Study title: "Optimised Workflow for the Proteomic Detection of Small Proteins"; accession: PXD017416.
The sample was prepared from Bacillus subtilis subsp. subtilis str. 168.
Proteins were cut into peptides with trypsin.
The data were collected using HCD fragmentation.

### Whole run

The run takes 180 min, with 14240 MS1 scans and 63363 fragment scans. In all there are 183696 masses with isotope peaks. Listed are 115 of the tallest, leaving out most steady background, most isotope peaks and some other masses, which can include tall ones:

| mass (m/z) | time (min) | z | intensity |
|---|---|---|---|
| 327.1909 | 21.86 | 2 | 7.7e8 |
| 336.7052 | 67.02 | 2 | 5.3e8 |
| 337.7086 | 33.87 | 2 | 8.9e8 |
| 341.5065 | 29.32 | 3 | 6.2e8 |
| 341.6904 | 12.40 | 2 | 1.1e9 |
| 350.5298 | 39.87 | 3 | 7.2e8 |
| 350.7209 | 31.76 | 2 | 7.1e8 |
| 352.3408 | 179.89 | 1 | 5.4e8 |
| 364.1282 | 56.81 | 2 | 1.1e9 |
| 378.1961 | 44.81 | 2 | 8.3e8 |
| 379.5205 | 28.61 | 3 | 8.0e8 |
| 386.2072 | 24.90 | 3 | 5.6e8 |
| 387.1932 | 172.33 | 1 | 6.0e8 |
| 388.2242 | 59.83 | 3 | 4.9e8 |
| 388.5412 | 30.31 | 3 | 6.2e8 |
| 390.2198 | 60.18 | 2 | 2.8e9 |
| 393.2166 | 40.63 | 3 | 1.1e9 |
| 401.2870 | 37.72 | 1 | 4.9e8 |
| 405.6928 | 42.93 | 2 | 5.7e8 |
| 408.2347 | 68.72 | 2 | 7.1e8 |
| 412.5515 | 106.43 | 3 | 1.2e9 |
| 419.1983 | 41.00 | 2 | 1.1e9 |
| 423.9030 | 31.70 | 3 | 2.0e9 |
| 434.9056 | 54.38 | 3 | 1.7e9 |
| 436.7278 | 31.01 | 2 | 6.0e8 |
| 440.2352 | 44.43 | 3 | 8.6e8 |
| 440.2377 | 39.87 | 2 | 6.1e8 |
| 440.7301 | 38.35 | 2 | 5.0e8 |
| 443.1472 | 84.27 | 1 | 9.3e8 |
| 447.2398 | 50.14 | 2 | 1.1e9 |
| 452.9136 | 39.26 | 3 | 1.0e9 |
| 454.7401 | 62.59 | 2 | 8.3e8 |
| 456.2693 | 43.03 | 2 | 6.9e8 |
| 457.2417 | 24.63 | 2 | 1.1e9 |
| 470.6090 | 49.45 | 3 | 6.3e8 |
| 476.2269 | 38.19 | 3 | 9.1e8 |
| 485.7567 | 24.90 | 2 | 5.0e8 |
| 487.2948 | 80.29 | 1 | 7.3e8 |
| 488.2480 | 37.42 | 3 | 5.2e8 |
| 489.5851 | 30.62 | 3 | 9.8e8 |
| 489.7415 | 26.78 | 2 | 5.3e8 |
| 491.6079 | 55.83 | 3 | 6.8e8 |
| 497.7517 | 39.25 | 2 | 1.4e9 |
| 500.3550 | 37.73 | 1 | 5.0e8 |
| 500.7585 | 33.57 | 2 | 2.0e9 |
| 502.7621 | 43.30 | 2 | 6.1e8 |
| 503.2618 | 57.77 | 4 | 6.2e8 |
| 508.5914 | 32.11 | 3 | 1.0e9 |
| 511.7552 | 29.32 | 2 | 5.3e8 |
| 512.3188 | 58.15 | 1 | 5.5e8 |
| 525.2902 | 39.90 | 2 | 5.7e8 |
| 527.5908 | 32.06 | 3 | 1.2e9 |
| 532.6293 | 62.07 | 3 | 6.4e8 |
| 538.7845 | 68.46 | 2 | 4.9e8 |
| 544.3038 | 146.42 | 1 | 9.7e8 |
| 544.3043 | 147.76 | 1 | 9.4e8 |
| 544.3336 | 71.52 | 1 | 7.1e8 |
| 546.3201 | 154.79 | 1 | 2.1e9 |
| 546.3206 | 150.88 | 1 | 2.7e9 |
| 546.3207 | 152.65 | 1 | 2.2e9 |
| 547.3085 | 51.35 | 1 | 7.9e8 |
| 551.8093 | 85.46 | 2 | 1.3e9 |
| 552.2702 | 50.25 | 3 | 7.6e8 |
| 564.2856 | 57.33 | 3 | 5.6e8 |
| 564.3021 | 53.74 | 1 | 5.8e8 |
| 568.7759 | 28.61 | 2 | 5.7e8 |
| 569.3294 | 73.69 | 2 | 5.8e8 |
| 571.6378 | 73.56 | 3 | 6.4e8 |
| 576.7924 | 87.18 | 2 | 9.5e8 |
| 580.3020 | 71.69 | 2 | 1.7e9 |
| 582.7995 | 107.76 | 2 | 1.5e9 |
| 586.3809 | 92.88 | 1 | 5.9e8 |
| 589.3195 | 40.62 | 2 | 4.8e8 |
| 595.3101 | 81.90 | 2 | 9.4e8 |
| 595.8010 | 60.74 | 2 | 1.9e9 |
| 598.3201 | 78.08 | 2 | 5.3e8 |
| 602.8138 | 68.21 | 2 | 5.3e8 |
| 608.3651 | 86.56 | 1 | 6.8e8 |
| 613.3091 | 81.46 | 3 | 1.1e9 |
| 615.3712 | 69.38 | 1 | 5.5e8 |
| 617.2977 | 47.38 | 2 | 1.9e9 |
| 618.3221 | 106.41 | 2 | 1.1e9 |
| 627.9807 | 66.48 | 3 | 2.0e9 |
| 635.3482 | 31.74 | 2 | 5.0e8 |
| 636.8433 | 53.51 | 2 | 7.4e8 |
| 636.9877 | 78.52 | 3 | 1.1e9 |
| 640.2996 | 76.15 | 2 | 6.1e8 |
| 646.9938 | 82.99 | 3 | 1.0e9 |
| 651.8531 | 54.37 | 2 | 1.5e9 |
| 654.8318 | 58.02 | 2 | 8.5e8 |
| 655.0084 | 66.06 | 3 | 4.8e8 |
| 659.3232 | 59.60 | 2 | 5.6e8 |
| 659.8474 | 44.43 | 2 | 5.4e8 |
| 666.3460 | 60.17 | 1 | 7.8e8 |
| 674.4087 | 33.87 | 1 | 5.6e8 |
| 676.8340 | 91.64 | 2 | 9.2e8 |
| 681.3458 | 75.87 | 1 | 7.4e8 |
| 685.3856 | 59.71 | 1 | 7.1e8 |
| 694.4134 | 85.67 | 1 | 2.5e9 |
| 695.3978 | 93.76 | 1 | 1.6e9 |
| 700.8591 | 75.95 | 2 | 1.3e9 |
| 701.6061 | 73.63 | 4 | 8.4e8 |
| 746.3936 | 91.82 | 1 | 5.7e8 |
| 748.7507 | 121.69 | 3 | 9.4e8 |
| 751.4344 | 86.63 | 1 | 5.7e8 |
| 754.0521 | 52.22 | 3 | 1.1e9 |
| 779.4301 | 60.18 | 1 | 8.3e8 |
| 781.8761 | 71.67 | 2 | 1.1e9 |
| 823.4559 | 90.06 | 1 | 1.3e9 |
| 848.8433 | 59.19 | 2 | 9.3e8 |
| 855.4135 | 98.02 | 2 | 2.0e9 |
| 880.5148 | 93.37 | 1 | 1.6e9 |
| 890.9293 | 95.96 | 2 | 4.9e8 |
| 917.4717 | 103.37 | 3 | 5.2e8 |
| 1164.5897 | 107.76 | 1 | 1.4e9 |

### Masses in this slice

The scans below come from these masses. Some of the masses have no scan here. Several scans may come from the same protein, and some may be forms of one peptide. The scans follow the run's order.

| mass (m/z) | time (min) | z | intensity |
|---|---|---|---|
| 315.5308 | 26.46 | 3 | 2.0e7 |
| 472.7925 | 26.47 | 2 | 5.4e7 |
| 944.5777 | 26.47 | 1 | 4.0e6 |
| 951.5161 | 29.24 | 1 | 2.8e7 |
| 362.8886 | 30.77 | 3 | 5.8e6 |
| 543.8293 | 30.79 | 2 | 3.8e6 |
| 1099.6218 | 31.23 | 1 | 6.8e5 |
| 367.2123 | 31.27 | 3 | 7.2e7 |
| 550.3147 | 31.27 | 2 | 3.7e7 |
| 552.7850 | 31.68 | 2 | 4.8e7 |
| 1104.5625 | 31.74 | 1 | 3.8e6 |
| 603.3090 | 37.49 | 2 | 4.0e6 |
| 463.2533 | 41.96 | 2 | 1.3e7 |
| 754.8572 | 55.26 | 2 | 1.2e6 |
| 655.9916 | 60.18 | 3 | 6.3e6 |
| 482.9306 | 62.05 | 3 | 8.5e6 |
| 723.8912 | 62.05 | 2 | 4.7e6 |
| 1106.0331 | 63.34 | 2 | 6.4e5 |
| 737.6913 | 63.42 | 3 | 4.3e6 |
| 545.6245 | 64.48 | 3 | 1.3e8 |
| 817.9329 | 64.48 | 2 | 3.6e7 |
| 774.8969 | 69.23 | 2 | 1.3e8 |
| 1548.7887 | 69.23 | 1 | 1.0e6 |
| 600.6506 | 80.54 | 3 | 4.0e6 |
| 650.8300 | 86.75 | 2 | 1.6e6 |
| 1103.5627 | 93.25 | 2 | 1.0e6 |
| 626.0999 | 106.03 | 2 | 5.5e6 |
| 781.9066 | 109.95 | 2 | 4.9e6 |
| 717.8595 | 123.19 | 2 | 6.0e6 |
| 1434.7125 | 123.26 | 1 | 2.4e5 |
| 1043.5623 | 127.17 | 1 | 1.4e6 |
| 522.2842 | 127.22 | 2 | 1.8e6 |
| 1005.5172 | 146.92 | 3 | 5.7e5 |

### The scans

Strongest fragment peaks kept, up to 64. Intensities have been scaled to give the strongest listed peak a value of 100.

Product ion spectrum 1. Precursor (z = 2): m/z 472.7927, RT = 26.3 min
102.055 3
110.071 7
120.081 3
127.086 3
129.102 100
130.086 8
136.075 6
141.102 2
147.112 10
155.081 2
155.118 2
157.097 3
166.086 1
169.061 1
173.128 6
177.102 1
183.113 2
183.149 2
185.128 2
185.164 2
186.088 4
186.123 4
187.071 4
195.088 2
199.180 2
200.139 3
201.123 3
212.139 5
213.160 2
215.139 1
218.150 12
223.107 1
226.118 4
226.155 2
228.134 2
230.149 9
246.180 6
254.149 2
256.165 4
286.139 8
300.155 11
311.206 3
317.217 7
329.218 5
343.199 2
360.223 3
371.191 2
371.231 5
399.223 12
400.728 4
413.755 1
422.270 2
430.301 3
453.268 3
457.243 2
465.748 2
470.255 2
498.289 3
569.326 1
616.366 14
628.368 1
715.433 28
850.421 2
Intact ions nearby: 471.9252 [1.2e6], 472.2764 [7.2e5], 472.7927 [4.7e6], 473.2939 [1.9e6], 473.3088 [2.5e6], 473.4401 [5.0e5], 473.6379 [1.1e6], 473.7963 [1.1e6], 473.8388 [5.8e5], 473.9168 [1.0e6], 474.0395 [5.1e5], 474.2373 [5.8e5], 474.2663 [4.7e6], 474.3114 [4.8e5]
Call: TKVGELVAK
How sure: 0.99
Labelled peaks:
* 129.102 = y1-18
* 715.433 = y7
* 616.366 = y6
* 399.223 = internal-VGEL
* 218.150 = y2
* 300.155 = internal-GEL
* 147.112 = y1
* 230.149 = b2
* 286.139 = internal-VGE
* 130.086 = y1-17
* 317.217 = y3
* 329.218 = b3
* 212.139 = b2-18
* 200.139 = y2-18
* 201.123 = y2-17
* 430.301 = y4
* 311.206 = b3-18
* 102.055 = imm(E)
* 422.270 = y8^2+
* 628.368 = b6
* 413.755 = y8-17^2+

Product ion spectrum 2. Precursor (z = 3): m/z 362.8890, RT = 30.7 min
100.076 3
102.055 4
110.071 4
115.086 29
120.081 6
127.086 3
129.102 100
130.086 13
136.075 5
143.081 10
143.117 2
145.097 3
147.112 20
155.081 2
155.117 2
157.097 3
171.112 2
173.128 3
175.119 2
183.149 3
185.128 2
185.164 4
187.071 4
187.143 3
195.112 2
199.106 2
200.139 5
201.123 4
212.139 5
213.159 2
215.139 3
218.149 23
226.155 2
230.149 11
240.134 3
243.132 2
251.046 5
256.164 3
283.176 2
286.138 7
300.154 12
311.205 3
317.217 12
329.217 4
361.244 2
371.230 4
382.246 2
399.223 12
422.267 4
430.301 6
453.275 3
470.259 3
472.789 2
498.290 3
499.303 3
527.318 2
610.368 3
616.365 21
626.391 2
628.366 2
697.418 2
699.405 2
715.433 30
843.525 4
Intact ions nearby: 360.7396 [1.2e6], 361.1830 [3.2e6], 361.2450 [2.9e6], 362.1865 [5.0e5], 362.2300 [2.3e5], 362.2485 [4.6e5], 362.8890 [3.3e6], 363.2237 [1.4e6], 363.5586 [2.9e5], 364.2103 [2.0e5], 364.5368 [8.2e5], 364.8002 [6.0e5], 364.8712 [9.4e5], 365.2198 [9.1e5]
Compared with scan 1, this peptide measures about 142.07 Da heavier. Shared peaks include that scan's y1, y2, y3, y4, y6, y7 and y8^2+.
Call: AATKVGELVAK
How sure: 0.99
Labelled peaks:
* 129.102 = y1-18
* 715.433 = y7
* 115.086 = a2
* 218.149 = y2
* 616.365 = y6
* 147.112 = y1
* 130.086 = y1-17
* 317.217 = y3
* 300.154 = internal-GEL
* 399.223 = internal-VGEL
* 230.149 = internal-TK
* 143.081 = b2
* 286.138 = internal-VGE
* 430.301 = y4
* 212.139 = internal-TK-18
* 200.139 = y2-18
* 102.055 = imm(E)
* 187.071 = internal-GE
* 329.217 = internal-TKV
* 422.267 = y8^2+
* 843.525 = y8
* 185.164 = internal-LV-28
* 201.123 = y2-17
* 215.139 = internal-EL-28
* 157.097 = internal-VG
* 499.303 = y10-18^2+
* 311.205 = internal-TKV-18
* 171.112 = internal-VA
* 243.132 = internal-EL
* 697.418 = y7-18
* 143.117 = internal-VA-28
* 472.789 = y9^2+
* 213.159 = internal-LV

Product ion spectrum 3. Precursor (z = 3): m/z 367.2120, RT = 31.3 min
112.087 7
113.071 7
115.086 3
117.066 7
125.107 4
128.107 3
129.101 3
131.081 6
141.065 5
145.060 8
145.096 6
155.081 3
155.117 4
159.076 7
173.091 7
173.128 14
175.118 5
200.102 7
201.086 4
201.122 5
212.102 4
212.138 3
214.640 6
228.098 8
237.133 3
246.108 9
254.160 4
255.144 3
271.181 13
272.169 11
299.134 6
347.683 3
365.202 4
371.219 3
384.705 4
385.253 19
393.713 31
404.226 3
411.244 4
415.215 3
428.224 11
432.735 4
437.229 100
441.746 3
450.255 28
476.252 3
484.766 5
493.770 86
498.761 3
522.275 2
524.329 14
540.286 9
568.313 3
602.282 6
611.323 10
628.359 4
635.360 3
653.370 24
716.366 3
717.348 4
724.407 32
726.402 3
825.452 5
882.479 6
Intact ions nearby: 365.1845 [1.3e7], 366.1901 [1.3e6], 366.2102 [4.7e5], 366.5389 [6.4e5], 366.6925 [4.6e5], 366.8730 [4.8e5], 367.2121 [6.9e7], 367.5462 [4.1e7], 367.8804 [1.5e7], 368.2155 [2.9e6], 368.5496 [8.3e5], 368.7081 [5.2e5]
Call: LSGTAERPRL
How sure: 0.99
Labelled peaks:
* 493.770 = y9^2+
* 724.407 = y6-17
* 450.255 = y8^2+
* 653.370 = y5-17
* 385.253 = y3
* 173.128 = a2
* 524.329 = y4-17
* 271.181 = y4^2+
* 246.108 = internal-SGT
* 145.060 = internal-SG
* 228.098 = internal-SGT-18
* 159.076 = internal-GT
* 173.091 = internal-TA
* 112.087 = imm(R-17)
* 117.066 = internal-SG-28
* 145.096 = internal-TA-28
* 131.081 = internal-GT-28
* 882.479 = y8-17
* 201.122 = b2
* 825.452 = y7-17
* 484.766 = b9^2+
* 141.065 = internal-GT-18
* 201.086 = internal-AE
* 254.160 = internal-RP
* 441.746 = y8-17^2+
* 371.219 = y6^2+
* 476.252 = b9-17^2+
* 155.081 = internal-TA-18

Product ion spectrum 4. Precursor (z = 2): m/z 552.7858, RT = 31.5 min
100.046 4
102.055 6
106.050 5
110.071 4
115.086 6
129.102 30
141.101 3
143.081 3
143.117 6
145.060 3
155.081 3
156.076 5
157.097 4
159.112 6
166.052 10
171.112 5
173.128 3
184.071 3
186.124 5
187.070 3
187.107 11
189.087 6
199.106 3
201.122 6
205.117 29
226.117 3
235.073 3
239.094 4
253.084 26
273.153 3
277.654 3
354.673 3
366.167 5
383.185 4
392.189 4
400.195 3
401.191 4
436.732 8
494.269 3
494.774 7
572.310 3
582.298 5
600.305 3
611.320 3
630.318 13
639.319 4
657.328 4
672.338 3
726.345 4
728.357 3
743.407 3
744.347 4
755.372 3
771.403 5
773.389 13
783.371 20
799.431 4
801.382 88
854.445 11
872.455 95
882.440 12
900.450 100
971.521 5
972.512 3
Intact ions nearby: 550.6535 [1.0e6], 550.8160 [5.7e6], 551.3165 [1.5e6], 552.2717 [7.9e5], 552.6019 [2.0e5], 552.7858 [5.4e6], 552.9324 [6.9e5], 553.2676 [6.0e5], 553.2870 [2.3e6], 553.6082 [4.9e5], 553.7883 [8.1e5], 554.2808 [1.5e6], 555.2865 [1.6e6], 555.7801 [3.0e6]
Call: EGGRTVGSGVVS
How sure: 0.99
Labelled peaks:
* 900.450 = b10
* 872.455 = a10
* 801.382 = b9
* 129.102 = internal-VG-28
* 205.117 = y2
* 783.371 = b9-18
* 773.389 = a9
* 882.440 = b10-18
* 187.107 = y2-18
* 102.055 = a1
* 201.122 = internal-TV
* 106.050 = y1
* 582.298 = b6-18
* 392.189 = b9-18^2+
* 639.319 = b7-18
* 157.097 = internal-VG
* 401.191 = b9^2+
* 726.345 = b8-18
* 657.328 = b7
* 173.128 = internal-TV-28
* 600.305 = b6
* 145.060 = internal-GS
* 400.195 = b4
* 187.070 = b2
* 572.310 = a6

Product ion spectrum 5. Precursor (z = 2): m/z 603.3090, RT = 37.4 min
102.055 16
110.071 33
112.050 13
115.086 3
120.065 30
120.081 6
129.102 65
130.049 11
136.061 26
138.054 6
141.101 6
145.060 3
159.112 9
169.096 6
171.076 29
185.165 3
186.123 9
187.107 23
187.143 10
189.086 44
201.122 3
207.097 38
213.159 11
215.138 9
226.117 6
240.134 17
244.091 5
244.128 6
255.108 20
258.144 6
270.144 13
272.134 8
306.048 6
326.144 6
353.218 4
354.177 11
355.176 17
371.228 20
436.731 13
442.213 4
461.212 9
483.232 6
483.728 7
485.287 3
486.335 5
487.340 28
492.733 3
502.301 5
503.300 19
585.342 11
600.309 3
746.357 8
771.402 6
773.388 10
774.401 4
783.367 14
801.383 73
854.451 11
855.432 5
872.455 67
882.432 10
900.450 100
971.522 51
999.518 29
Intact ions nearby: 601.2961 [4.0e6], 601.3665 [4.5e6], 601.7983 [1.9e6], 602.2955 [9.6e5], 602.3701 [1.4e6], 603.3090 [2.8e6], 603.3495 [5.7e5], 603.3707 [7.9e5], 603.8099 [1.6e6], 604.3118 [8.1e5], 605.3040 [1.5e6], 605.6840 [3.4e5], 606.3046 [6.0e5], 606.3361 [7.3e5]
Compared with scan 4, this peptide measures about 101.05 Da heavier. The peaks in common include scan 4's b6, b9 and b10. Shifted by that mass: that scan's y1 to 207.097 (y2 here).
Call: EGGRTVGSGVVST
How sure: 0.99
Labelled peaks:
* 900.450 = b10
* 801.383 = b9
* 872.455 = a10
* 971.522 = a11
* 189.086 = y2-18
* 207.097 = y2
* 120.065 = y1
* 999.518 = b11
* 240.134 = internal-TVG-18
* 102.055 = a1
* 783.367 = b9-18
* 773.388 = a9
* 882.432 = b10-18
* 244.128 = internal-VGS
* 483.232 = b5-18
* 226.117 = internal-VGS-18
* 258.144 = internal-TVG
* 244.091 = b3
* 442.213 = b10-17^2+
* 600.309 = b6

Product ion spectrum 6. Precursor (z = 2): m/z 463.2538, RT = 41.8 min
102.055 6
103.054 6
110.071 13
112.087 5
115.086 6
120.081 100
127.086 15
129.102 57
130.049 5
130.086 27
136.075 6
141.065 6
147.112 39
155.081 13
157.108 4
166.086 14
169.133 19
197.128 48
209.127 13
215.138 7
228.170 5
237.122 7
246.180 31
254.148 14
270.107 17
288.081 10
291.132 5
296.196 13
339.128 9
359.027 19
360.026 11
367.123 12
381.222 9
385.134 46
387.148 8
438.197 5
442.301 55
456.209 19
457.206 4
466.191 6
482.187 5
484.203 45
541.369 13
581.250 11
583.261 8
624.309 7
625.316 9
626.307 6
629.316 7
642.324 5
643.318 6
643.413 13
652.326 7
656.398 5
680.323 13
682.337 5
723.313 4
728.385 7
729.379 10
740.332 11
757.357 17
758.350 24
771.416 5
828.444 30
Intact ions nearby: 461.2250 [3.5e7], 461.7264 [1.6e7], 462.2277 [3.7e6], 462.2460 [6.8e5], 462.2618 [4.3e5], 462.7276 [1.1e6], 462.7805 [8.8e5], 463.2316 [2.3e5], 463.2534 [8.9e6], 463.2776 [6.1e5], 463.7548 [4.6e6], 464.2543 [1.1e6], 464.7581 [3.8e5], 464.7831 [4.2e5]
Call: PGDDVPVVK
How sure: 0.99
Labelled peaks:
* 129.102 = y1-18
* 442.301 = y4
* 385.134 = b4
* 484.203 = b5
* 147.112 = y1
* 246.180 = y2
* 828.444 = y8
* 130.086 = y1-17
* 456.209 = a5
* 270.107 = b3
* 127.086 = a2
* 296.196 = internal-VPV
* 541.369 = y5
* 680.323 = b7
* 155.081 = b2
* 367.123 = b4-18
* 581.250 = b6
* 288.081 = internal-GDD
* 387.148 = internal-GDDV
* 652.326 = a7
* 466.191 = b5-18
* 771.416 = y7
* 228.170 = y2-18
* 656.398 = y6

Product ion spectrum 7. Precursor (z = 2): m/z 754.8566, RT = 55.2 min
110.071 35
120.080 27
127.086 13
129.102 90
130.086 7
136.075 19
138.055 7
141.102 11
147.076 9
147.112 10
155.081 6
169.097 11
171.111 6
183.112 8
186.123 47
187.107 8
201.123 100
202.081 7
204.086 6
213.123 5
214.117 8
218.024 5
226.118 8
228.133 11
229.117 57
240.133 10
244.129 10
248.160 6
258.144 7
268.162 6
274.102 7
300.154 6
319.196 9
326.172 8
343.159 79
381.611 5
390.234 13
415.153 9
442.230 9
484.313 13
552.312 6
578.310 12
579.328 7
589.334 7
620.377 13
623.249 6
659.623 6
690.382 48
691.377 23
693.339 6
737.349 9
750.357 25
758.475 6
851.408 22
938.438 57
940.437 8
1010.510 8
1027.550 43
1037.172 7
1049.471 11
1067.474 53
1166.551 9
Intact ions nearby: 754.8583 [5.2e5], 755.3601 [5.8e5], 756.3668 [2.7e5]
Call: DLNVESTGDTSAATK
How sure: 0.99
Labelled peaks:
* 201.123 = a2
* 129.102 = y1-18
* 343.159 = b3
* 229.117 = b2
* 938.438 = y10
* 1067.474 = y11
* 186.123 = internal-NV-28
* 750.357 = y8
* 851.408 = y9
* 390.234 = y4
* 578.310 = y6
* 1049.471 = y11-18
* 228.133 = internal-LN
* 244.129 = internal-AAT
* 147.112 = y1
* 442.230 = b4
* 319.196 = y3
* 1166.551 = y12
* 214.117 = internal-NV
* 226.118 = internal-AAT-18
* 274.102 = internal-TGD
* 130.086 = y1-17
* 693.339 = y7
* 248.160 = y2

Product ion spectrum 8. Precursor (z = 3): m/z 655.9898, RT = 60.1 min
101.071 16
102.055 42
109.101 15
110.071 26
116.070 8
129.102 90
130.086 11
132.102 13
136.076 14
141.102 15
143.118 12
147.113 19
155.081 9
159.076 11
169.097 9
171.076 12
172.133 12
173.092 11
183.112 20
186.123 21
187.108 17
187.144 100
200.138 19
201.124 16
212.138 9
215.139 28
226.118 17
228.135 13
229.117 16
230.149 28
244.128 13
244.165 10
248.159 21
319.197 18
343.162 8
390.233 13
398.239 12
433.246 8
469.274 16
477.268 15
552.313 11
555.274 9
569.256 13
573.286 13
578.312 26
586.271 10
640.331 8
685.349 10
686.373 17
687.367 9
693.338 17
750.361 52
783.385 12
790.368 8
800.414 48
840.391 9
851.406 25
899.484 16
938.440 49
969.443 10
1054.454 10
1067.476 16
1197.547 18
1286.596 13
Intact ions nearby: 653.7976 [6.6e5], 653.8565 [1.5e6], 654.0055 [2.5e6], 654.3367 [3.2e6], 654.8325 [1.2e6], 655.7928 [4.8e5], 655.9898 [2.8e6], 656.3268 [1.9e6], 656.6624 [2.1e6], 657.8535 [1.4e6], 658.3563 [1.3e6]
Against scan 7, the neutral mass is about 457.25 Da heavier. Recurring here: that scan's y3, y4, y6, y7, y8, y9, y10 and y11. Shifted by that mass: scan 7's b2 to 686.373 (b6 here), b3 to 800.414 (b7 here), b4 to 899.484 (b8 here).
Call: TLDKDLNVESTGDTSAATK
How sure: 0.99
Labelled peaks:
* 187.144 = a2
* 129.102 = y1-18
* 750.361 = y8
* 938.440 = y10
* 800.414 = b7
* 102.055 = imm(E)
* 230.149 = y2-18
* 215.139 = b2
* 578.312 = y6
* 851.406 = y9
* 248.159 = y2
* 147.113 = y1
* 200.138 = internal-LN-28
* 319.197 = y3
* 686.373 = b6
* 693.338 = y7
* 187.108 = y4-17^2+
* 1067.476 = y11
* 201.124 = internal-LD-28
* 229.117 = internal-LD
* 899.484 = b8
* 477.268 = y5
* 573.286 = b5
* 244.128 = internal-DK
* 228.135 = internal-LN
* 390.233 = y4
* 783.385 = b7-17
* 130.086 = y1-17
* 159.076 = internal-TG
* 173.092 = internal-AT
* 555.274 = b5-18
* 155.081 = internal-AT-18
* 343.162 = internal-DLN
* 116.070 = y2-17^2+

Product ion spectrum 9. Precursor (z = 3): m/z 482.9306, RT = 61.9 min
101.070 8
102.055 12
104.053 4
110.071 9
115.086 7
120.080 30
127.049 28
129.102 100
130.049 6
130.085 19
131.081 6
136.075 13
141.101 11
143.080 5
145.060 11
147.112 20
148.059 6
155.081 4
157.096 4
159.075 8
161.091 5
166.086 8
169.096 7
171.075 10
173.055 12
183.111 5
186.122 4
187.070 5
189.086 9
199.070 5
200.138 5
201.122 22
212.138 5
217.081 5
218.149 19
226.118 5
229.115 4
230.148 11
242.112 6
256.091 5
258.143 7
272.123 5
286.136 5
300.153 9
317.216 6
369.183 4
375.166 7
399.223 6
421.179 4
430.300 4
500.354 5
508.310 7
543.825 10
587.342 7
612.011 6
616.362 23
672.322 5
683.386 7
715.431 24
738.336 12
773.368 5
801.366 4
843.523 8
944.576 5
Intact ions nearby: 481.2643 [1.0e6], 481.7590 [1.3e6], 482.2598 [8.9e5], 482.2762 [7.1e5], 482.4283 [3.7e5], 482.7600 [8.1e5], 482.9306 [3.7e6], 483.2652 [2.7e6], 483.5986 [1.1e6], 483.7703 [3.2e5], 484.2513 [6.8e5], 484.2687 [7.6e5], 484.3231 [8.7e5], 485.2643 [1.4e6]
Compared with scan 2, this peptide measures about 360.12 Da heavier. The peaks in common include that scan's y1, y2, y3, y4, y6, y7 and y8.
Call: GDTSAATKVGELVAK
How sure: 0.99
Labelled peaks:
* 129.102 = y1-18
* 715.431 = y7
* 616.362 = y6
* 201.122 = y2-17
* 147.112 = y1
* 218.149 = y2
* 130.085 = y1-17
* 173.055 = b2
* 102.055 = imm(E)
* 145.060 = a2
* 543.825 = y11^2+
* 300.153 = internal-GEL
* 843.523 = y8
* 587.342 = y12^2+
* 508.310 = y10^2+
* 399.223 = internal-VGEL
* 317.216 = y3
* 944.576 = y9
* 200.138 = y2-18
* 286.136 = internal-VGE
* 256.091 = b3-18
* 430.300 = y4

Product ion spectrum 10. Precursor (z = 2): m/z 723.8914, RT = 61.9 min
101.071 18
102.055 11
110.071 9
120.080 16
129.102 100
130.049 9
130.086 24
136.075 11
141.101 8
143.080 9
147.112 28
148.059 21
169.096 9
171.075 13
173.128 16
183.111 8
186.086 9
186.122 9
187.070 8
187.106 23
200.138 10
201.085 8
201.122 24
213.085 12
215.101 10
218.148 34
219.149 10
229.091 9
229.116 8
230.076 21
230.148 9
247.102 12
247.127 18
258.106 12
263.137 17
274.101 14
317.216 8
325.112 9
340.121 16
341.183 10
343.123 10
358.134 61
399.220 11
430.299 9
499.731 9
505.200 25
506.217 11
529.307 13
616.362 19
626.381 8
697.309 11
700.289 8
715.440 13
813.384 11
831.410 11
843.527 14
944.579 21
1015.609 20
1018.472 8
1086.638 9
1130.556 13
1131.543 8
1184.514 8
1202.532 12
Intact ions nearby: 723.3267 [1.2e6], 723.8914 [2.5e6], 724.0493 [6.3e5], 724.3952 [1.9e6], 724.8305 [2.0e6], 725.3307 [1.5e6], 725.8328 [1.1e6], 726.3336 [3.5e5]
The same neutral mass as scan 9, at another charge and at about the same time. Shared peaks include that scan's y1, y2, y3, y4, y6, y8 and y9.
Call: GDTSAATKVGELVAK
How sure: 0.99
Labelled peaks:
* 129.102 = y1-18
* 218.148 = y2
* 147.112 = y1
* 201.122 = y2-17
* 130.086 = y1-17
* 944.579 = y9
* 1015.609 = y10
* 616.362 = y6
* 274.101 = b3
* 843.527 = y8
* 1130.556 = b12
* 102.055 = imm(E)
* 399.220 = internal-VGEL
* 831.410 = b9
* 343.123 = b4-18
* 200.138 = y2-18
* 430.299 = y4
* 1086.638 = y11
* 317.216 = y3

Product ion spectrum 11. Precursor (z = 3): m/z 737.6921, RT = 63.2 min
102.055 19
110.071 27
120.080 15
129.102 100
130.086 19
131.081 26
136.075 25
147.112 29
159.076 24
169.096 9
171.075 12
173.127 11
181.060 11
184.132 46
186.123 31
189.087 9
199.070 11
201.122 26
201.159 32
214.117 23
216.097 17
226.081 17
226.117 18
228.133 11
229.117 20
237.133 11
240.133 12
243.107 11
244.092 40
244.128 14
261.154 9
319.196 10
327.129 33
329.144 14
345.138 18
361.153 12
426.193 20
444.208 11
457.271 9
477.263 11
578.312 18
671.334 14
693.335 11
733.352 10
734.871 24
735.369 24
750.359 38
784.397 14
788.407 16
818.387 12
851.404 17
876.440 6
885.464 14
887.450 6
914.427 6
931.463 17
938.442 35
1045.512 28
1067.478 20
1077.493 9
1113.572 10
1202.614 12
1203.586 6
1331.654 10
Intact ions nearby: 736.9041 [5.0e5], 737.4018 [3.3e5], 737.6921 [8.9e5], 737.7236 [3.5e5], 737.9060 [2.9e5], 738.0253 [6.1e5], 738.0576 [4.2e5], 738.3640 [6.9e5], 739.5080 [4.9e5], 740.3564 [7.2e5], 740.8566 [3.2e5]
Against scan 8, the neutral mass is about 245.11 Da heavier. Shared peaks include that scan's y3, y5, y6, y7, y8, y9, y10 and y11. Shifted by that mass: scan 8's b5 to 818.387 (b8 here), b6 to 931.463 (b9 here), b7 to 1045.512 (b10 here).
Call: SASTLDKDLNVESTGDTSAATK
How sure: 0.99
Labelled peaks:
* 129.102 = y1-18
* 750.359 = y8
* 938.442 = y10
* 147.112 = y1
* 1045.512 = b10
* 131.081 = a2
* 159.076 = b2
* 1067.478 = y11
* 130.086 = y1-17
* 102.055 = imm(E)
* 578.312 = y6
* 226.117 = internal-AAT-18
* 931.463 = b9
* 851.404 = y9
* 244.128 = internal-AAT
* 329.144 = b4-18
* 818.387 = b8
* 693.335 = y7
* 477.263 = y5
* 319.196 = y3

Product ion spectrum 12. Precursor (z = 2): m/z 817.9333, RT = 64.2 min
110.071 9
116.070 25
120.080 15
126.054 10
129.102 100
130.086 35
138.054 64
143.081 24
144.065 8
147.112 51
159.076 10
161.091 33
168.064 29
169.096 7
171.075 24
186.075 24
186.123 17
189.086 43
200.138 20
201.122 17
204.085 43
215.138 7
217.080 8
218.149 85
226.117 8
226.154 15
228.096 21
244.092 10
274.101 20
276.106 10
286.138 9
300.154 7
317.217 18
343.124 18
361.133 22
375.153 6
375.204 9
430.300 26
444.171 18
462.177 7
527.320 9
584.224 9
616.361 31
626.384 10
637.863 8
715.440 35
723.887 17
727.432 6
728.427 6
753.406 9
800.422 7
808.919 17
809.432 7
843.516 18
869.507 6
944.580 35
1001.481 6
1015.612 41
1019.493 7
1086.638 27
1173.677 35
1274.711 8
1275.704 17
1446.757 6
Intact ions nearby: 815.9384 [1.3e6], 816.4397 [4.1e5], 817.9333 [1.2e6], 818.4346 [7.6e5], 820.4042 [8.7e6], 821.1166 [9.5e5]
Against scan 9, this peptide measures about 188.08 Da heavier. The peaks in common include scan 9's y1, y2, y3, y4, y6, y7, y8 and y9. Shifted by that mass, divided by the ion's charge: that scan's b2 to 361.133 (b4 here), y11^2+ to 637.863 (y13^2+ here).
Call: STGDTSAATKVGELVAK
How sure: 0.99
Labelled peaks:
* 129.102 = y1-18
* 218.149 = y2
* 147.112 = y1
* 189.086 = b2
* 1015.612 = y10
* 1173.677 = y12
* 944.580 = y9
* 715.440 = y7
* 130.086 = y1-17
* 161.091 = a2
* 616.361 = y6
* 1086.638 = y11
* 430.300 = y4
* 143.081 = internal-AA
* 171.075 = b2-18
* 361.133 = b4
* 228.096 = b3-18
* 200.138 = y2-18
* 274.101 = internal-TGD
* 343.124 = b4-18
* 317.217 = y3
* 444.171 = b5-18
* 843.516 = y8
* 723.887 = y15^2+
* 808.919 = parent-18^2+
* 201.122 = y2-17
* 159.076 = internal-TG
* 286.138 = internal-VGE
* 637.863 = y13^2+
* 1274.711 = y13
* 217.080 = internal-DT
* 809.432 = parent-17^2+
* 462.177 = b5
* 1019.493 = b11
* 300.154 = internal-GEL
* 1001.481 = b11-18
* 1446.757 = y15

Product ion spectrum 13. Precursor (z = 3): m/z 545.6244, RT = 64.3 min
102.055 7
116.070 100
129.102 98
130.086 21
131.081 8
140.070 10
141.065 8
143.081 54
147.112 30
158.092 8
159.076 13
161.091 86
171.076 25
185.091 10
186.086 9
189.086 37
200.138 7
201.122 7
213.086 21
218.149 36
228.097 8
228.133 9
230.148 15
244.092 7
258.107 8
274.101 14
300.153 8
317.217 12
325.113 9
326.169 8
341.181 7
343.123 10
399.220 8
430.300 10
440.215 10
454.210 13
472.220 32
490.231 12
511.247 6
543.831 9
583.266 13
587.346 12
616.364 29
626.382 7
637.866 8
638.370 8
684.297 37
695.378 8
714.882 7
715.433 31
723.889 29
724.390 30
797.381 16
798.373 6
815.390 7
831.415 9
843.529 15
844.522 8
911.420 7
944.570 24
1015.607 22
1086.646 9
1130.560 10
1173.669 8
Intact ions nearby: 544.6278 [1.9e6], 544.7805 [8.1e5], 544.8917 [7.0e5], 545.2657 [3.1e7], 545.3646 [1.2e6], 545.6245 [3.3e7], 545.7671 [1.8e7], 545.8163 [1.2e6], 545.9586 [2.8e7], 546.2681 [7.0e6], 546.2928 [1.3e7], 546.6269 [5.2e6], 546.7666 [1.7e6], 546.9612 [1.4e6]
Same neutral mass as scan 12, at another charge and at about the same time. The peaks in common include scan 12's y7, y8, y9, y10, y11, y12, y13^2+ and y15^2+.
Call: STGDTSAATKVGELVAK
How sure: 0.99
Labelled peaks:
* 129.102 = y1-18
* 161.091 = a2
* 143.081 = internal-AA
* 189.086 = b2
* 218.149 = y2
* 715.433 = y7
* 147.112 = y1
* 724.390 = y15^2+ isotope
* 616.364 = y6
* 723.889 = y15^2+
* 171.076 = b2-18
* 944.570 = y9
* 1015.607 = y10
* 130.086 = y1-17
* 230.148 = internal-TK
* 843.529 = y8
* 274.101 = internal-TGD
* 159.076 = internal-TG
* 587.346 = y12^2+
* 317.217 = y3
* 430.300 = y4
* 343.123 = b4-18
* 1086.646 = y11
* 543.831 = y11^2+
* 228.097 = b3-18
* 638.370 = y13^2+ isotope
* 141.065 = internal-TG-18
* 637.866 = y13^2+
* 300.153 = internal-GEL
* 131.081 = internal-TG-28
* 1173.669 = y12
* 695.378 = y14^2+
* 399.220 = internal-VGEL
* 102.055 = imm(E)
* 201.122 = y2-17
* 200.138 = y2-18
* 714.882 = y15-18^2+

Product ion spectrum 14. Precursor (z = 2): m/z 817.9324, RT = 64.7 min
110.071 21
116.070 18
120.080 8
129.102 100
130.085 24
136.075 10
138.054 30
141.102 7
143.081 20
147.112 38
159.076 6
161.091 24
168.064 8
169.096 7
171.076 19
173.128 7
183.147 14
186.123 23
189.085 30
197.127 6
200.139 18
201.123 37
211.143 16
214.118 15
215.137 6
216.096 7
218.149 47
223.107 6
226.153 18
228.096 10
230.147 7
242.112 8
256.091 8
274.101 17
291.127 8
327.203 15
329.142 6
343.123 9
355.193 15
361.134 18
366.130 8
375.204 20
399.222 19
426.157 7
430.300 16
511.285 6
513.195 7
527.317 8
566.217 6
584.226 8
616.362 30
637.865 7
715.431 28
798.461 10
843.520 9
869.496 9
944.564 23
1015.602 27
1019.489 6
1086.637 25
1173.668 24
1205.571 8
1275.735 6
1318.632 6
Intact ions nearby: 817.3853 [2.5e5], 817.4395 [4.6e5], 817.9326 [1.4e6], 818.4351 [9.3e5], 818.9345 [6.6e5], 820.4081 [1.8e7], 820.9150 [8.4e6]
Same neutral mass as scan 13, in a different charge state and at about the same time. Shared peaks include scan 13's y6, y7, y8, y9, y10, y11, y12 and y13^2+.
Call: STGDTSAATKVGELVAK
How sure: 0.99
Labelled peaks:
* 129.102 = y1-18
* 218.149 = y2
* 147.112 = y1
* 201.123 = y2-17
* 189.085 = b2
* 616.362 = y6
* 715.431 = y7
* 1015.602 = y10
* 1086.637 = y11
* 1173.668 = y12
* 161.091 = a2
* 130.085 = y1-17
* 944.564 = y9
* 143.081 = internal-AA
* 171.076 = b2-18
* 399.222 = internal-VGEL
* 200.139 = y2-18
* 361.134 = b4
* 274.101 = internal-TGD
* 430.300 = y4
* 228.096 = b3-18
* 843.520 = y8
* 343.123 = b4-18
* 256.091 = internal-TGD-18
* 1205.571 = b13
* 637.865 = y13^2+
* 230.147 = internal-TK
* 1019.489 = b11
* 159.076 = internal-TG
* 1318.632 = b14

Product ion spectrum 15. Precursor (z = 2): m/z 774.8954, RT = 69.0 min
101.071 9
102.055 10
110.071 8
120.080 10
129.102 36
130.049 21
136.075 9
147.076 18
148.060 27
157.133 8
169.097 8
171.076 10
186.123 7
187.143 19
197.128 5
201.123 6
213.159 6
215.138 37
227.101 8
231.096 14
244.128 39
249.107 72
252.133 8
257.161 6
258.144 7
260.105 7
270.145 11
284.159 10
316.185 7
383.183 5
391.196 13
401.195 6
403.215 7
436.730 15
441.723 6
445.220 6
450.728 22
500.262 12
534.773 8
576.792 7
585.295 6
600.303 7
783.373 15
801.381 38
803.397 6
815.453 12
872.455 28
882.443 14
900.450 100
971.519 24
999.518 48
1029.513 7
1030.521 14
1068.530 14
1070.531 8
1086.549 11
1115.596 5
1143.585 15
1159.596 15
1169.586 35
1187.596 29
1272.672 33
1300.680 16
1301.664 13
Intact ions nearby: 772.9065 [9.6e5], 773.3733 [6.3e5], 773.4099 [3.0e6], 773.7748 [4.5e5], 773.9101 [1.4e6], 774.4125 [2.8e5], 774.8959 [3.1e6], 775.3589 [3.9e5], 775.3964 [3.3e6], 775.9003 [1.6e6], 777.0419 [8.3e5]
Relative to scan 5, the neutral mass is about 343.17 Da heavier. The peaks in common include that scan's b6, b9, b10 and b11.
Call: EGGRTVGSGVVSTITE
How sure: 0.99
Labelled peaks:
* 900.450 = b10
* 249.107 = y2
* 999.518 = b11
* 244.128 = internal-VGS
* 801.381 = b9
* 215.138 = internal-TI
* 1169.586 = b13-18
* 1187.596 = b13
* 872.455 = a10
* 148.060 = y1
* 971.519 = a11
* 450.728 = b10^2+
* 130.049 = y1-18
* 187.143 = internal-TI-28
* 1300.680 = b14
* 1159.596 = a13
* 783.373 = b9-18
* 882.443 = b10-18
* 231.096 = y2-18
* 1068.530 = b12-18
* 500.262 = b11^2+
* 1086.549 = b12
* 102.055 = a1
* 534.773 = b12-18^2+
* 258.144 = internal-TVG
* 316.185 = internal-TIT
* 403.215 = internal-STIT
* 600.303 = b6
* 441.723 = b10-18^2+
* 401.195 = b9^2+
* 201.123 = internal-TV
* 585.295 = b13-18^2+
* 197.128 = internal-TI-18

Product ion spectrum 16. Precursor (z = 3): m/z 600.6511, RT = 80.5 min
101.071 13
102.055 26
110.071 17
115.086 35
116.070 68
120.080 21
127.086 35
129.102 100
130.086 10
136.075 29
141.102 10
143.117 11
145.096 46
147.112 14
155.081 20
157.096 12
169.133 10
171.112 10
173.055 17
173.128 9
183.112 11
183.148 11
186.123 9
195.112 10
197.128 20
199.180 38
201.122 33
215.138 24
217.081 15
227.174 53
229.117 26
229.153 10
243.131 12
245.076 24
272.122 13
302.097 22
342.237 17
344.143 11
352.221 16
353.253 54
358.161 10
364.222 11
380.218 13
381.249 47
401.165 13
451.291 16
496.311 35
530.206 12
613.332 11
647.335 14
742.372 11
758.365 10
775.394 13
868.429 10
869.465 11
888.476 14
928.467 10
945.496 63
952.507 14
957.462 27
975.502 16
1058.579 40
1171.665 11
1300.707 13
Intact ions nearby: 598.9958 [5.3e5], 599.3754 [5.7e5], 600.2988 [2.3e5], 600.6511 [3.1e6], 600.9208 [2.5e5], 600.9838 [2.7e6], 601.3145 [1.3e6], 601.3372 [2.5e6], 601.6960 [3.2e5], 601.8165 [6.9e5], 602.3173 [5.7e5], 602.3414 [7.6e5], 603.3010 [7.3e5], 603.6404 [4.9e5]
Call: VGDEVEIIGLQEENKK
How sure: 0.99
Labelled peaks:
* 129.102 = a2
* 945.496 = y8
* 1058.579 = y9
* 102.055 = imm(E)
* 302.097 = internal-GDE
* 147.112 = y1
* 888.476 = y7
* 647.335 = y5
* 1300.707 = y11
* 401.165 = b4
* 101.071 = imm(Q)
* 272.122 = b3
* 775.394 = y6
* 157.096 = b2
* 1171.665 = y10
* 344.143 = internal-DEV
* 758.365 = y6-17
* 130.086 = y1-17
* 928.467 = y8-17
* 358.161 = internal-EVE

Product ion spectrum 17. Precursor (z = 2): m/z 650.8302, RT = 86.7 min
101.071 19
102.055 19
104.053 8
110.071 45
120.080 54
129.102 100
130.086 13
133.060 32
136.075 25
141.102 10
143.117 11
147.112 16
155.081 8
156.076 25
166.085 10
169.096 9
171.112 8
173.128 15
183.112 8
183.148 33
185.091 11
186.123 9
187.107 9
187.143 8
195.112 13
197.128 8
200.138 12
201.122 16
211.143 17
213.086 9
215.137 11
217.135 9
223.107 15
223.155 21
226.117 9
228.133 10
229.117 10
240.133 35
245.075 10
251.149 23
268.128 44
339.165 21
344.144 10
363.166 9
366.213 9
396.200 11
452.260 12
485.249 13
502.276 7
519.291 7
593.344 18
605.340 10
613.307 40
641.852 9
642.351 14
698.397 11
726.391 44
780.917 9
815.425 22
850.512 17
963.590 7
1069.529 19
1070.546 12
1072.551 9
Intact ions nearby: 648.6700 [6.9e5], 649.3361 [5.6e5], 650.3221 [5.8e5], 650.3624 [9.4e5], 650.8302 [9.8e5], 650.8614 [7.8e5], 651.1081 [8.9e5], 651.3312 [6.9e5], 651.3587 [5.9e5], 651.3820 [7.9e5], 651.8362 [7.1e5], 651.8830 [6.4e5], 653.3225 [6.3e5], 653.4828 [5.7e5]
Call: HIYAQIIDDVN
How sure: 0.99
Labelled peaks:
* 110.071 = imm(H)
* 726.391 = b6
* 613.307 = b5
* 133.060 = y1
* 136.075 = imm(Y)
* 251.149 = b2
* 223.155 = a2
* 1069.529 = b9
* 101.071 = imm(Q)
* 485.249 = b4
* 396.200 = b3-18
* 698.397 = a6
* 344.144 = internal-IDD
* 363.166 = internal-YAQ

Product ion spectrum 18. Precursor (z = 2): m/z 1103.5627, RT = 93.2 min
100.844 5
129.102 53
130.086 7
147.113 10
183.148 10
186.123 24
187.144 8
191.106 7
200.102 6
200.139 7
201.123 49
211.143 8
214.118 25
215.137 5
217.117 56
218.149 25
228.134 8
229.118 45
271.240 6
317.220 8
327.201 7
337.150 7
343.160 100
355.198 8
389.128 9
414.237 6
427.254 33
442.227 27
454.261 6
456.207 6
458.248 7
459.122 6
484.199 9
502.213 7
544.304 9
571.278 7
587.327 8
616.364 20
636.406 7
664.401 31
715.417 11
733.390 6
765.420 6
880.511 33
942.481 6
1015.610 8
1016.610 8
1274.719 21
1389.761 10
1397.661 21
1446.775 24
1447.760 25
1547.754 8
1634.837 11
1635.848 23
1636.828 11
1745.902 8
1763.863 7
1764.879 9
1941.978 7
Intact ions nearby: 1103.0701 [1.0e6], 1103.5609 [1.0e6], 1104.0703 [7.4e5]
Call: DLNVESTGDTSAATKVGELVAK isolated at M+1
How sure: 0.99
Labelled peaks:
* 343.160 = b3
* 129.102 = y1-18
* 201.123 = a2
* 229.118 = b2
* 442.227 = b4
* 218.149 = y2
* 214.118 = internal-NV
* 1446.775 = y15
* 186.123 = internal-NV-28
* 1635.848 = y17 isotope
* 1274.719 = y13
* 616.364 = y6
* 1634.837 = y17
* 147.113 = y1
* 1389.761 = y14
* 1745.902 = y18-18
* 1016.610 = y10 isotope
* 228.134 = internal-LN
* 1015.610 = y10
* 317.220 = y3
* 327.201 = internal-LNV
* 571.278 = b5
* 200.139 = y2-18
* 130.086 = y1-17
* 414.237 = a4
* 765.420 = y16-18^2+

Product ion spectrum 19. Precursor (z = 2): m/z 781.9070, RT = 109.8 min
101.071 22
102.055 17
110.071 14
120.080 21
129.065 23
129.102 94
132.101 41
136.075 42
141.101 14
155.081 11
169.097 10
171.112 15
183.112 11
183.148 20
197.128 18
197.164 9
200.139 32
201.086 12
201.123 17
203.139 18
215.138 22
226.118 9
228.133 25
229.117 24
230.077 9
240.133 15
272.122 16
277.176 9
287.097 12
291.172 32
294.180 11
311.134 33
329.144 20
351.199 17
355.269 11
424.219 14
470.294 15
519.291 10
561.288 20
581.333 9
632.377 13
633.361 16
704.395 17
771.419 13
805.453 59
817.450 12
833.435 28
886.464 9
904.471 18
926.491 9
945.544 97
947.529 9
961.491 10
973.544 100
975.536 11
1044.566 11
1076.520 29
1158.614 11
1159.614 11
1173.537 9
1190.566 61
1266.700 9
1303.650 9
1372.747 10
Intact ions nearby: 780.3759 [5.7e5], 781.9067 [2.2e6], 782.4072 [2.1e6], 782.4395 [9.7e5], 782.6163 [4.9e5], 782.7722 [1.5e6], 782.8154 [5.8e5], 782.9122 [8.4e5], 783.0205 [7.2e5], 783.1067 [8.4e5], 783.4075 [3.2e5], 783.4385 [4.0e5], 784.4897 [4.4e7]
Call: KLLDYAEAGDNIGAL
How sure: 0.99
Labelled peaks:
* 1190.566 = b11
* 136.075 = imm(Y)
* 132.101 = y1
* 1076.520 = b10
* 833.435 = b7
* 329.144 = internal-AEAG
* 904.471 = b8
* 203.139 = y2
* 102.055 = imm(E)
* 704.395 = b6
* 633.361 = b5
* 272.122 = internal-AEA
* 470.294 = b4
* 287.097 = internal-GDN
* 355.269 = b3
* 961.491 = b9
* 1303.650 = b12
* 886.464 = b8-18
* 1173.537 = b11-17

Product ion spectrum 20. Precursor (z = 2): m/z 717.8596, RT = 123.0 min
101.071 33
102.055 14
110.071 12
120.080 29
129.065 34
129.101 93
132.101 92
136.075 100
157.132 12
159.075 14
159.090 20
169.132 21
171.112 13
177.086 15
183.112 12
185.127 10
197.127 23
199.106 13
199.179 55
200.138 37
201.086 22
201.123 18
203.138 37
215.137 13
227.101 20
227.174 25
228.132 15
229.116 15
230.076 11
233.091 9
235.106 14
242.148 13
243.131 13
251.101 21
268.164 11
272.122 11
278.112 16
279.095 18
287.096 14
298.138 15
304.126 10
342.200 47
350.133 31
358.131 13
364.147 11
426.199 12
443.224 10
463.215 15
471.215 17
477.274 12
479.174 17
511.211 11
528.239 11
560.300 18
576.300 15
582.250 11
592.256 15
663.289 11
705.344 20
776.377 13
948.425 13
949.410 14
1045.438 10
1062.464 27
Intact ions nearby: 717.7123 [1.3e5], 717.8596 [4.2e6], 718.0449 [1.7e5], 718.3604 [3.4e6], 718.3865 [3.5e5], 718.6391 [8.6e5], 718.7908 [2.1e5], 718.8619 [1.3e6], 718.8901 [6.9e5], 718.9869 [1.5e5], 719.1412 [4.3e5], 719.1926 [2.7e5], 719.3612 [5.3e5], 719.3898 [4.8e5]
Compared with scan 19, the neutral mass is about 128.09 Da lighter. The peaks in common include that scan's y1 and y2. Shifted by that mass: that scan's b3 to 227.174 (b2 here), b4 to 342.200 (b3 here), b6 to 576.300 (b5 here), b7 to 705.344 (b6 here), b8 to 776.377 (b7 here).
Call: LLDYAEAGDNIGAL
How sure: 0.99
Labelled peaks:
* 136.075 = imm(Y)
* 132.101 = y1
* 199.179 = a2
* 342.200 = b3
* 203.138 = y2
* 350.133 = internal-DYA
* 1062.464 = b10
* 227.174 = b2
* 705.344 = b6
* 479.174 = internal-DYAE
* 576.300 = b5
* 463.215 = internal-LDYA
* 102.055 = imm(E)
* 287.096 = internal-GDN
* 242.148 = y3-18
* 948.425 = b9
* 358.131 = internal-AGDN
* 776.377 = b7
* 272.122 = internal-AEA
* 364.147 = internal-YAE
* 185.127 = y2-18
* 1045.438 = b10-17

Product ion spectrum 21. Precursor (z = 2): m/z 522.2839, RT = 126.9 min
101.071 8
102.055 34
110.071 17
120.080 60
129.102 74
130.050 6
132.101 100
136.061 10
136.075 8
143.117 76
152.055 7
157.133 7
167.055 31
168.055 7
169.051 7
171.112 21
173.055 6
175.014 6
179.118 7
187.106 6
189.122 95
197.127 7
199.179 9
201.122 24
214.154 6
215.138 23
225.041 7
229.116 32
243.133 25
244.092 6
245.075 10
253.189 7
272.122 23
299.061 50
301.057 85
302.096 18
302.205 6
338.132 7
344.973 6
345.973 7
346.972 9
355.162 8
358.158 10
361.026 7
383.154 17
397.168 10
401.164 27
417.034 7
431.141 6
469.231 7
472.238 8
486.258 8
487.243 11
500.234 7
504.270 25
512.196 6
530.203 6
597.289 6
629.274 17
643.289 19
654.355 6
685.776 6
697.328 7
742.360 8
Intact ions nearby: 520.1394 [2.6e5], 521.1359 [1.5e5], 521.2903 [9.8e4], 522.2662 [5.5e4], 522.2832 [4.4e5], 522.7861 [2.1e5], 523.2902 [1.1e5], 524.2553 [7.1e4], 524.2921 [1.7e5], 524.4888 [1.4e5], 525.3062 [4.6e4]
Compared with scan 16, this peptide measures about 756.38 Da lighter. Shared peaks include that scan's b3 and b4. Moved by the same mass: scan 16's y7 to 132.101 (y1 here), y8 to 189.122 (y2 here), y9 to 302.205 (y3 here).
Call: VGDEVEIIGL
How sure: 0.99
Labelled peaks:
* 132.101 = y1
* 189.122 = y2
* 129.102 = a2
* 102.055 = imm(E)
* 401.164 = b4
* 272.122 = b3
* 171.112 = y2-18
* 302.096 = internal-GDE
* 629.274 = b6
* 383.154 = b4-18
* 358.158 = internal-EVE
* 742.360 = b7
* 472.238 = a5
* 500.234 = b5
* 302.205 = y3

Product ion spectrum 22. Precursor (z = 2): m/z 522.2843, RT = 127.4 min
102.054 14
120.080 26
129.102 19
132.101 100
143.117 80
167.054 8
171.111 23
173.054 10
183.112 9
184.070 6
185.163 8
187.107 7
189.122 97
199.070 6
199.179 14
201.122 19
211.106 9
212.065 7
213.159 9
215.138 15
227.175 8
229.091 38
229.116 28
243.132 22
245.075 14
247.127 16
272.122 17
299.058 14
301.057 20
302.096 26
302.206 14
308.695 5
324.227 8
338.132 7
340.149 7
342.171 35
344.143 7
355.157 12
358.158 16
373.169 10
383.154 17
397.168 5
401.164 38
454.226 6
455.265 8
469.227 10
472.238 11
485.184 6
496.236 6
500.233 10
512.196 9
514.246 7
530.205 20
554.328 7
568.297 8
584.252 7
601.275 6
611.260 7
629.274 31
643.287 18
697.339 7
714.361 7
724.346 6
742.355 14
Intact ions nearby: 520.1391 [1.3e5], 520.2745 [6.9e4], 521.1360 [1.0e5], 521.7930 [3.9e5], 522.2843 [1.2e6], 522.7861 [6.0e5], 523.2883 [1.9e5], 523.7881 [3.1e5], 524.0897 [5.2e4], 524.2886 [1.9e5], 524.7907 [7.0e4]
The same precursor as scan 21. The peaks in common include scan 21's b3, b4, b5, b6, b7, y1, y2 and y3.
Call: VGDEVEIIGL
How sure: 0.99
Labelled peaks:
* 132.101 = y1
* 189.122 = y2
* 401.164 = b4
* 629.274 = b6
* 302.096 = internal-GDE
* 171.111 = y2-18
* 129.102 = a2
* 272.122 = b3
* 383.154 = b4-18
* 358.158 = internal-EVE
* 302.206 = y3
* 742.355 = b7
* 102.054 = imm(E)
* 472.238 = a5
* 500.233 = b5
* 373.169 = a4
* 344.143 = internal-DEV
* 340.149 = internal-EVE-18
* 611.260 = b6-18
* 714.361 = a7
* 601.275 = a6
* 724.346 = b7-18

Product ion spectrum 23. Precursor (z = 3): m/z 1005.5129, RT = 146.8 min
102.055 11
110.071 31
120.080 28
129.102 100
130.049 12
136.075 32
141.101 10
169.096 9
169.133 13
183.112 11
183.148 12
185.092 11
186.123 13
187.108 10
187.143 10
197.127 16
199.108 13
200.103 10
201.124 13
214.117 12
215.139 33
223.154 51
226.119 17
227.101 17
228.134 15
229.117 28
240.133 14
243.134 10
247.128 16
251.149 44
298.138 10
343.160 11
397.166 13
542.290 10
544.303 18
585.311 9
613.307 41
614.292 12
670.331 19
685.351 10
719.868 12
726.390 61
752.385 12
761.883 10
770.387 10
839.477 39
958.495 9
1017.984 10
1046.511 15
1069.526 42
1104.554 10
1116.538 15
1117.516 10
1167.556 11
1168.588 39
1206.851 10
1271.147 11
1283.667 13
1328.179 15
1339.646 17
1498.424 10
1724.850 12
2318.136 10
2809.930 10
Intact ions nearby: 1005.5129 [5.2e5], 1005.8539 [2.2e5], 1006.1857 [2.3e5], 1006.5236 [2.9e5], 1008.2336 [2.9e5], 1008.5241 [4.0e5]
Relative to scan 17, this peptide measures about 1713.87 Da heavier. Recurring here: that scan's b2, b5, b6 and b9.
Call: HIYAQIIDDVNGVTLASASTLDKDLNVE
How sure: 0.90
Labelled peaks:
* 726.390 = b6
* 223.154 = a2
* 251.149 = b2
* 1069.526 = b9
* 613.307 = b5
* 1168.588 = b10
* 839.477 = b7
* 215.139 = internal-TL
* 136.075 = imm(Y)
* 110.071 = imm(H)
* 229.117 = y2-18
* 670.331 = b12^2+
* 1339.646 = b12
* 247.128 = y2
* 197.127 = internal-TL-18
* 228.134 = internal-LN
* 1116.538 = y10-17
* 201.124 = internal-VT
* 186.123 = internal-VN-28
* 719.868 = b13^2+
* 130.049 = y1-18
* 214.117 = internal-VN
* 183.112 = internal-VT-18
* 102.055 = imm(E)
* 343.160 = y3-18
* 1271.147 = b24^2+
* 200.103 = internal-AQ
* 243.134 = b4^2+
* 187.143 = internal-TL-28
* 770.387 = b14^2+
* 761.883 = b14-17^2+
* 585.311 = a5

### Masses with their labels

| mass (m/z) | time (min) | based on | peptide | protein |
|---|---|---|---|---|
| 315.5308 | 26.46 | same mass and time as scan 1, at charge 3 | TKVGELVAK | rplR |
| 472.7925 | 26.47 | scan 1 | TKVGELVAK | rplR |
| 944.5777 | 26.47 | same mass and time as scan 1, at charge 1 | TKVGELVAK | rplR |
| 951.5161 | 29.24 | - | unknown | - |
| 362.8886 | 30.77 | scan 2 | AATKVGELVAK | rplR |
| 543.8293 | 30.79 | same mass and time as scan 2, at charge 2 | AATKVGELVAK | rplR |
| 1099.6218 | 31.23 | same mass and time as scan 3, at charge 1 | LSGTAERPRL | rplR |
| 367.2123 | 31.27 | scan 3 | LSGTAERPRL | rplR |
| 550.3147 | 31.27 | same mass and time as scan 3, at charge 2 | LSGTAERPRL | rplR |
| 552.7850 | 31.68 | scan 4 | EGGRTVGSGVVS | tuf |
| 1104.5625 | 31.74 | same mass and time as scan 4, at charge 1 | EGGRTVGSGVVS | tuf |
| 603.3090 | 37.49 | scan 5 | EGGRTVGSGVVST | tuf |
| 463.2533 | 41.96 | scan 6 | PGDDVPVVK | tuf |
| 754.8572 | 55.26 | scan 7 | DLNVESTGDTSAATK | rplR |
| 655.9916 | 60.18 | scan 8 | TLDKDLNVESTGDTSAATK | rplR |
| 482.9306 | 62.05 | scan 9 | GDTSAATKVGELVAK | rplR |
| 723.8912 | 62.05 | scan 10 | GDTSAATKVGELVAK | rplR |
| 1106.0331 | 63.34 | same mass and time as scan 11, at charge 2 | SASTLDKDLNVESTGDTSAATK | rplR |
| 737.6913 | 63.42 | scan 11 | SASTLDKDLNVESTGDTSAATK | rplR |
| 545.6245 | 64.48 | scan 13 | STGDTSAATKVGELVAK | rplR |
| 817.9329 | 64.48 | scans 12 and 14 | STGDTSAATKVGELVAK | rplR |
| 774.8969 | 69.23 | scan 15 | EGGRTVGSGVVSTITE | tuf |
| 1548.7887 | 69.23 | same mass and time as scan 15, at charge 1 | EGGRTVGSGVVSTITE | tuf |
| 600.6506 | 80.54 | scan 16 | VGDEVEIIGLQEENKK | tuf |
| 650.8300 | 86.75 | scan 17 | HIYAQIIDDVN | rplR |
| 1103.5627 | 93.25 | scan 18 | DLNVESTGDTSAATKVGELVAK isolated at M+1 | rplR |
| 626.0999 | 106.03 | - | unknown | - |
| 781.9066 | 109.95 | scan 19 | KLLDYAEAGDNIGAL | tuf |
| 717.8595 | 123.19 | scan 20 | LLDYAEAGDNIGAL | tuf |
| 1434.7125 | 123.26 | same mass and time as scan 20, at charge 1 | LLDYAEAGDNIGAL | tuf |
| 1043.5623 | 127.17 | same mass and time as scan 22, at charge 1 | VGDEVEIIGL | tuf |
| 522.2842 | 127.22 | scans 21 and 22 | VGDEVEIIGL | tuf |
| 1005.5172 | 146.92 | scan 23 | HIYAQIIDDVNGVTLASASTLDKDLNVE | rplR |

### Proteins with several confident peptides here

- Scans 1, 2, 3, 7, 8, 9, 10, 11, 12, 13, 14, 17, 18 and 23: 11 peptides of Large ribosomal subunit protein uL18 (rplR, P46899). These scans cover residues 22-31 and 39-83 of its 120 residues.
- Scans 4, 5, 6, 15, 16, 19, 20, 21 and 22: 8 peptides of Elongation factor Tu (tuf, P33166). These scans cover residues 165-173, 240-255, 266-280 and 381-396 of its 396 residues.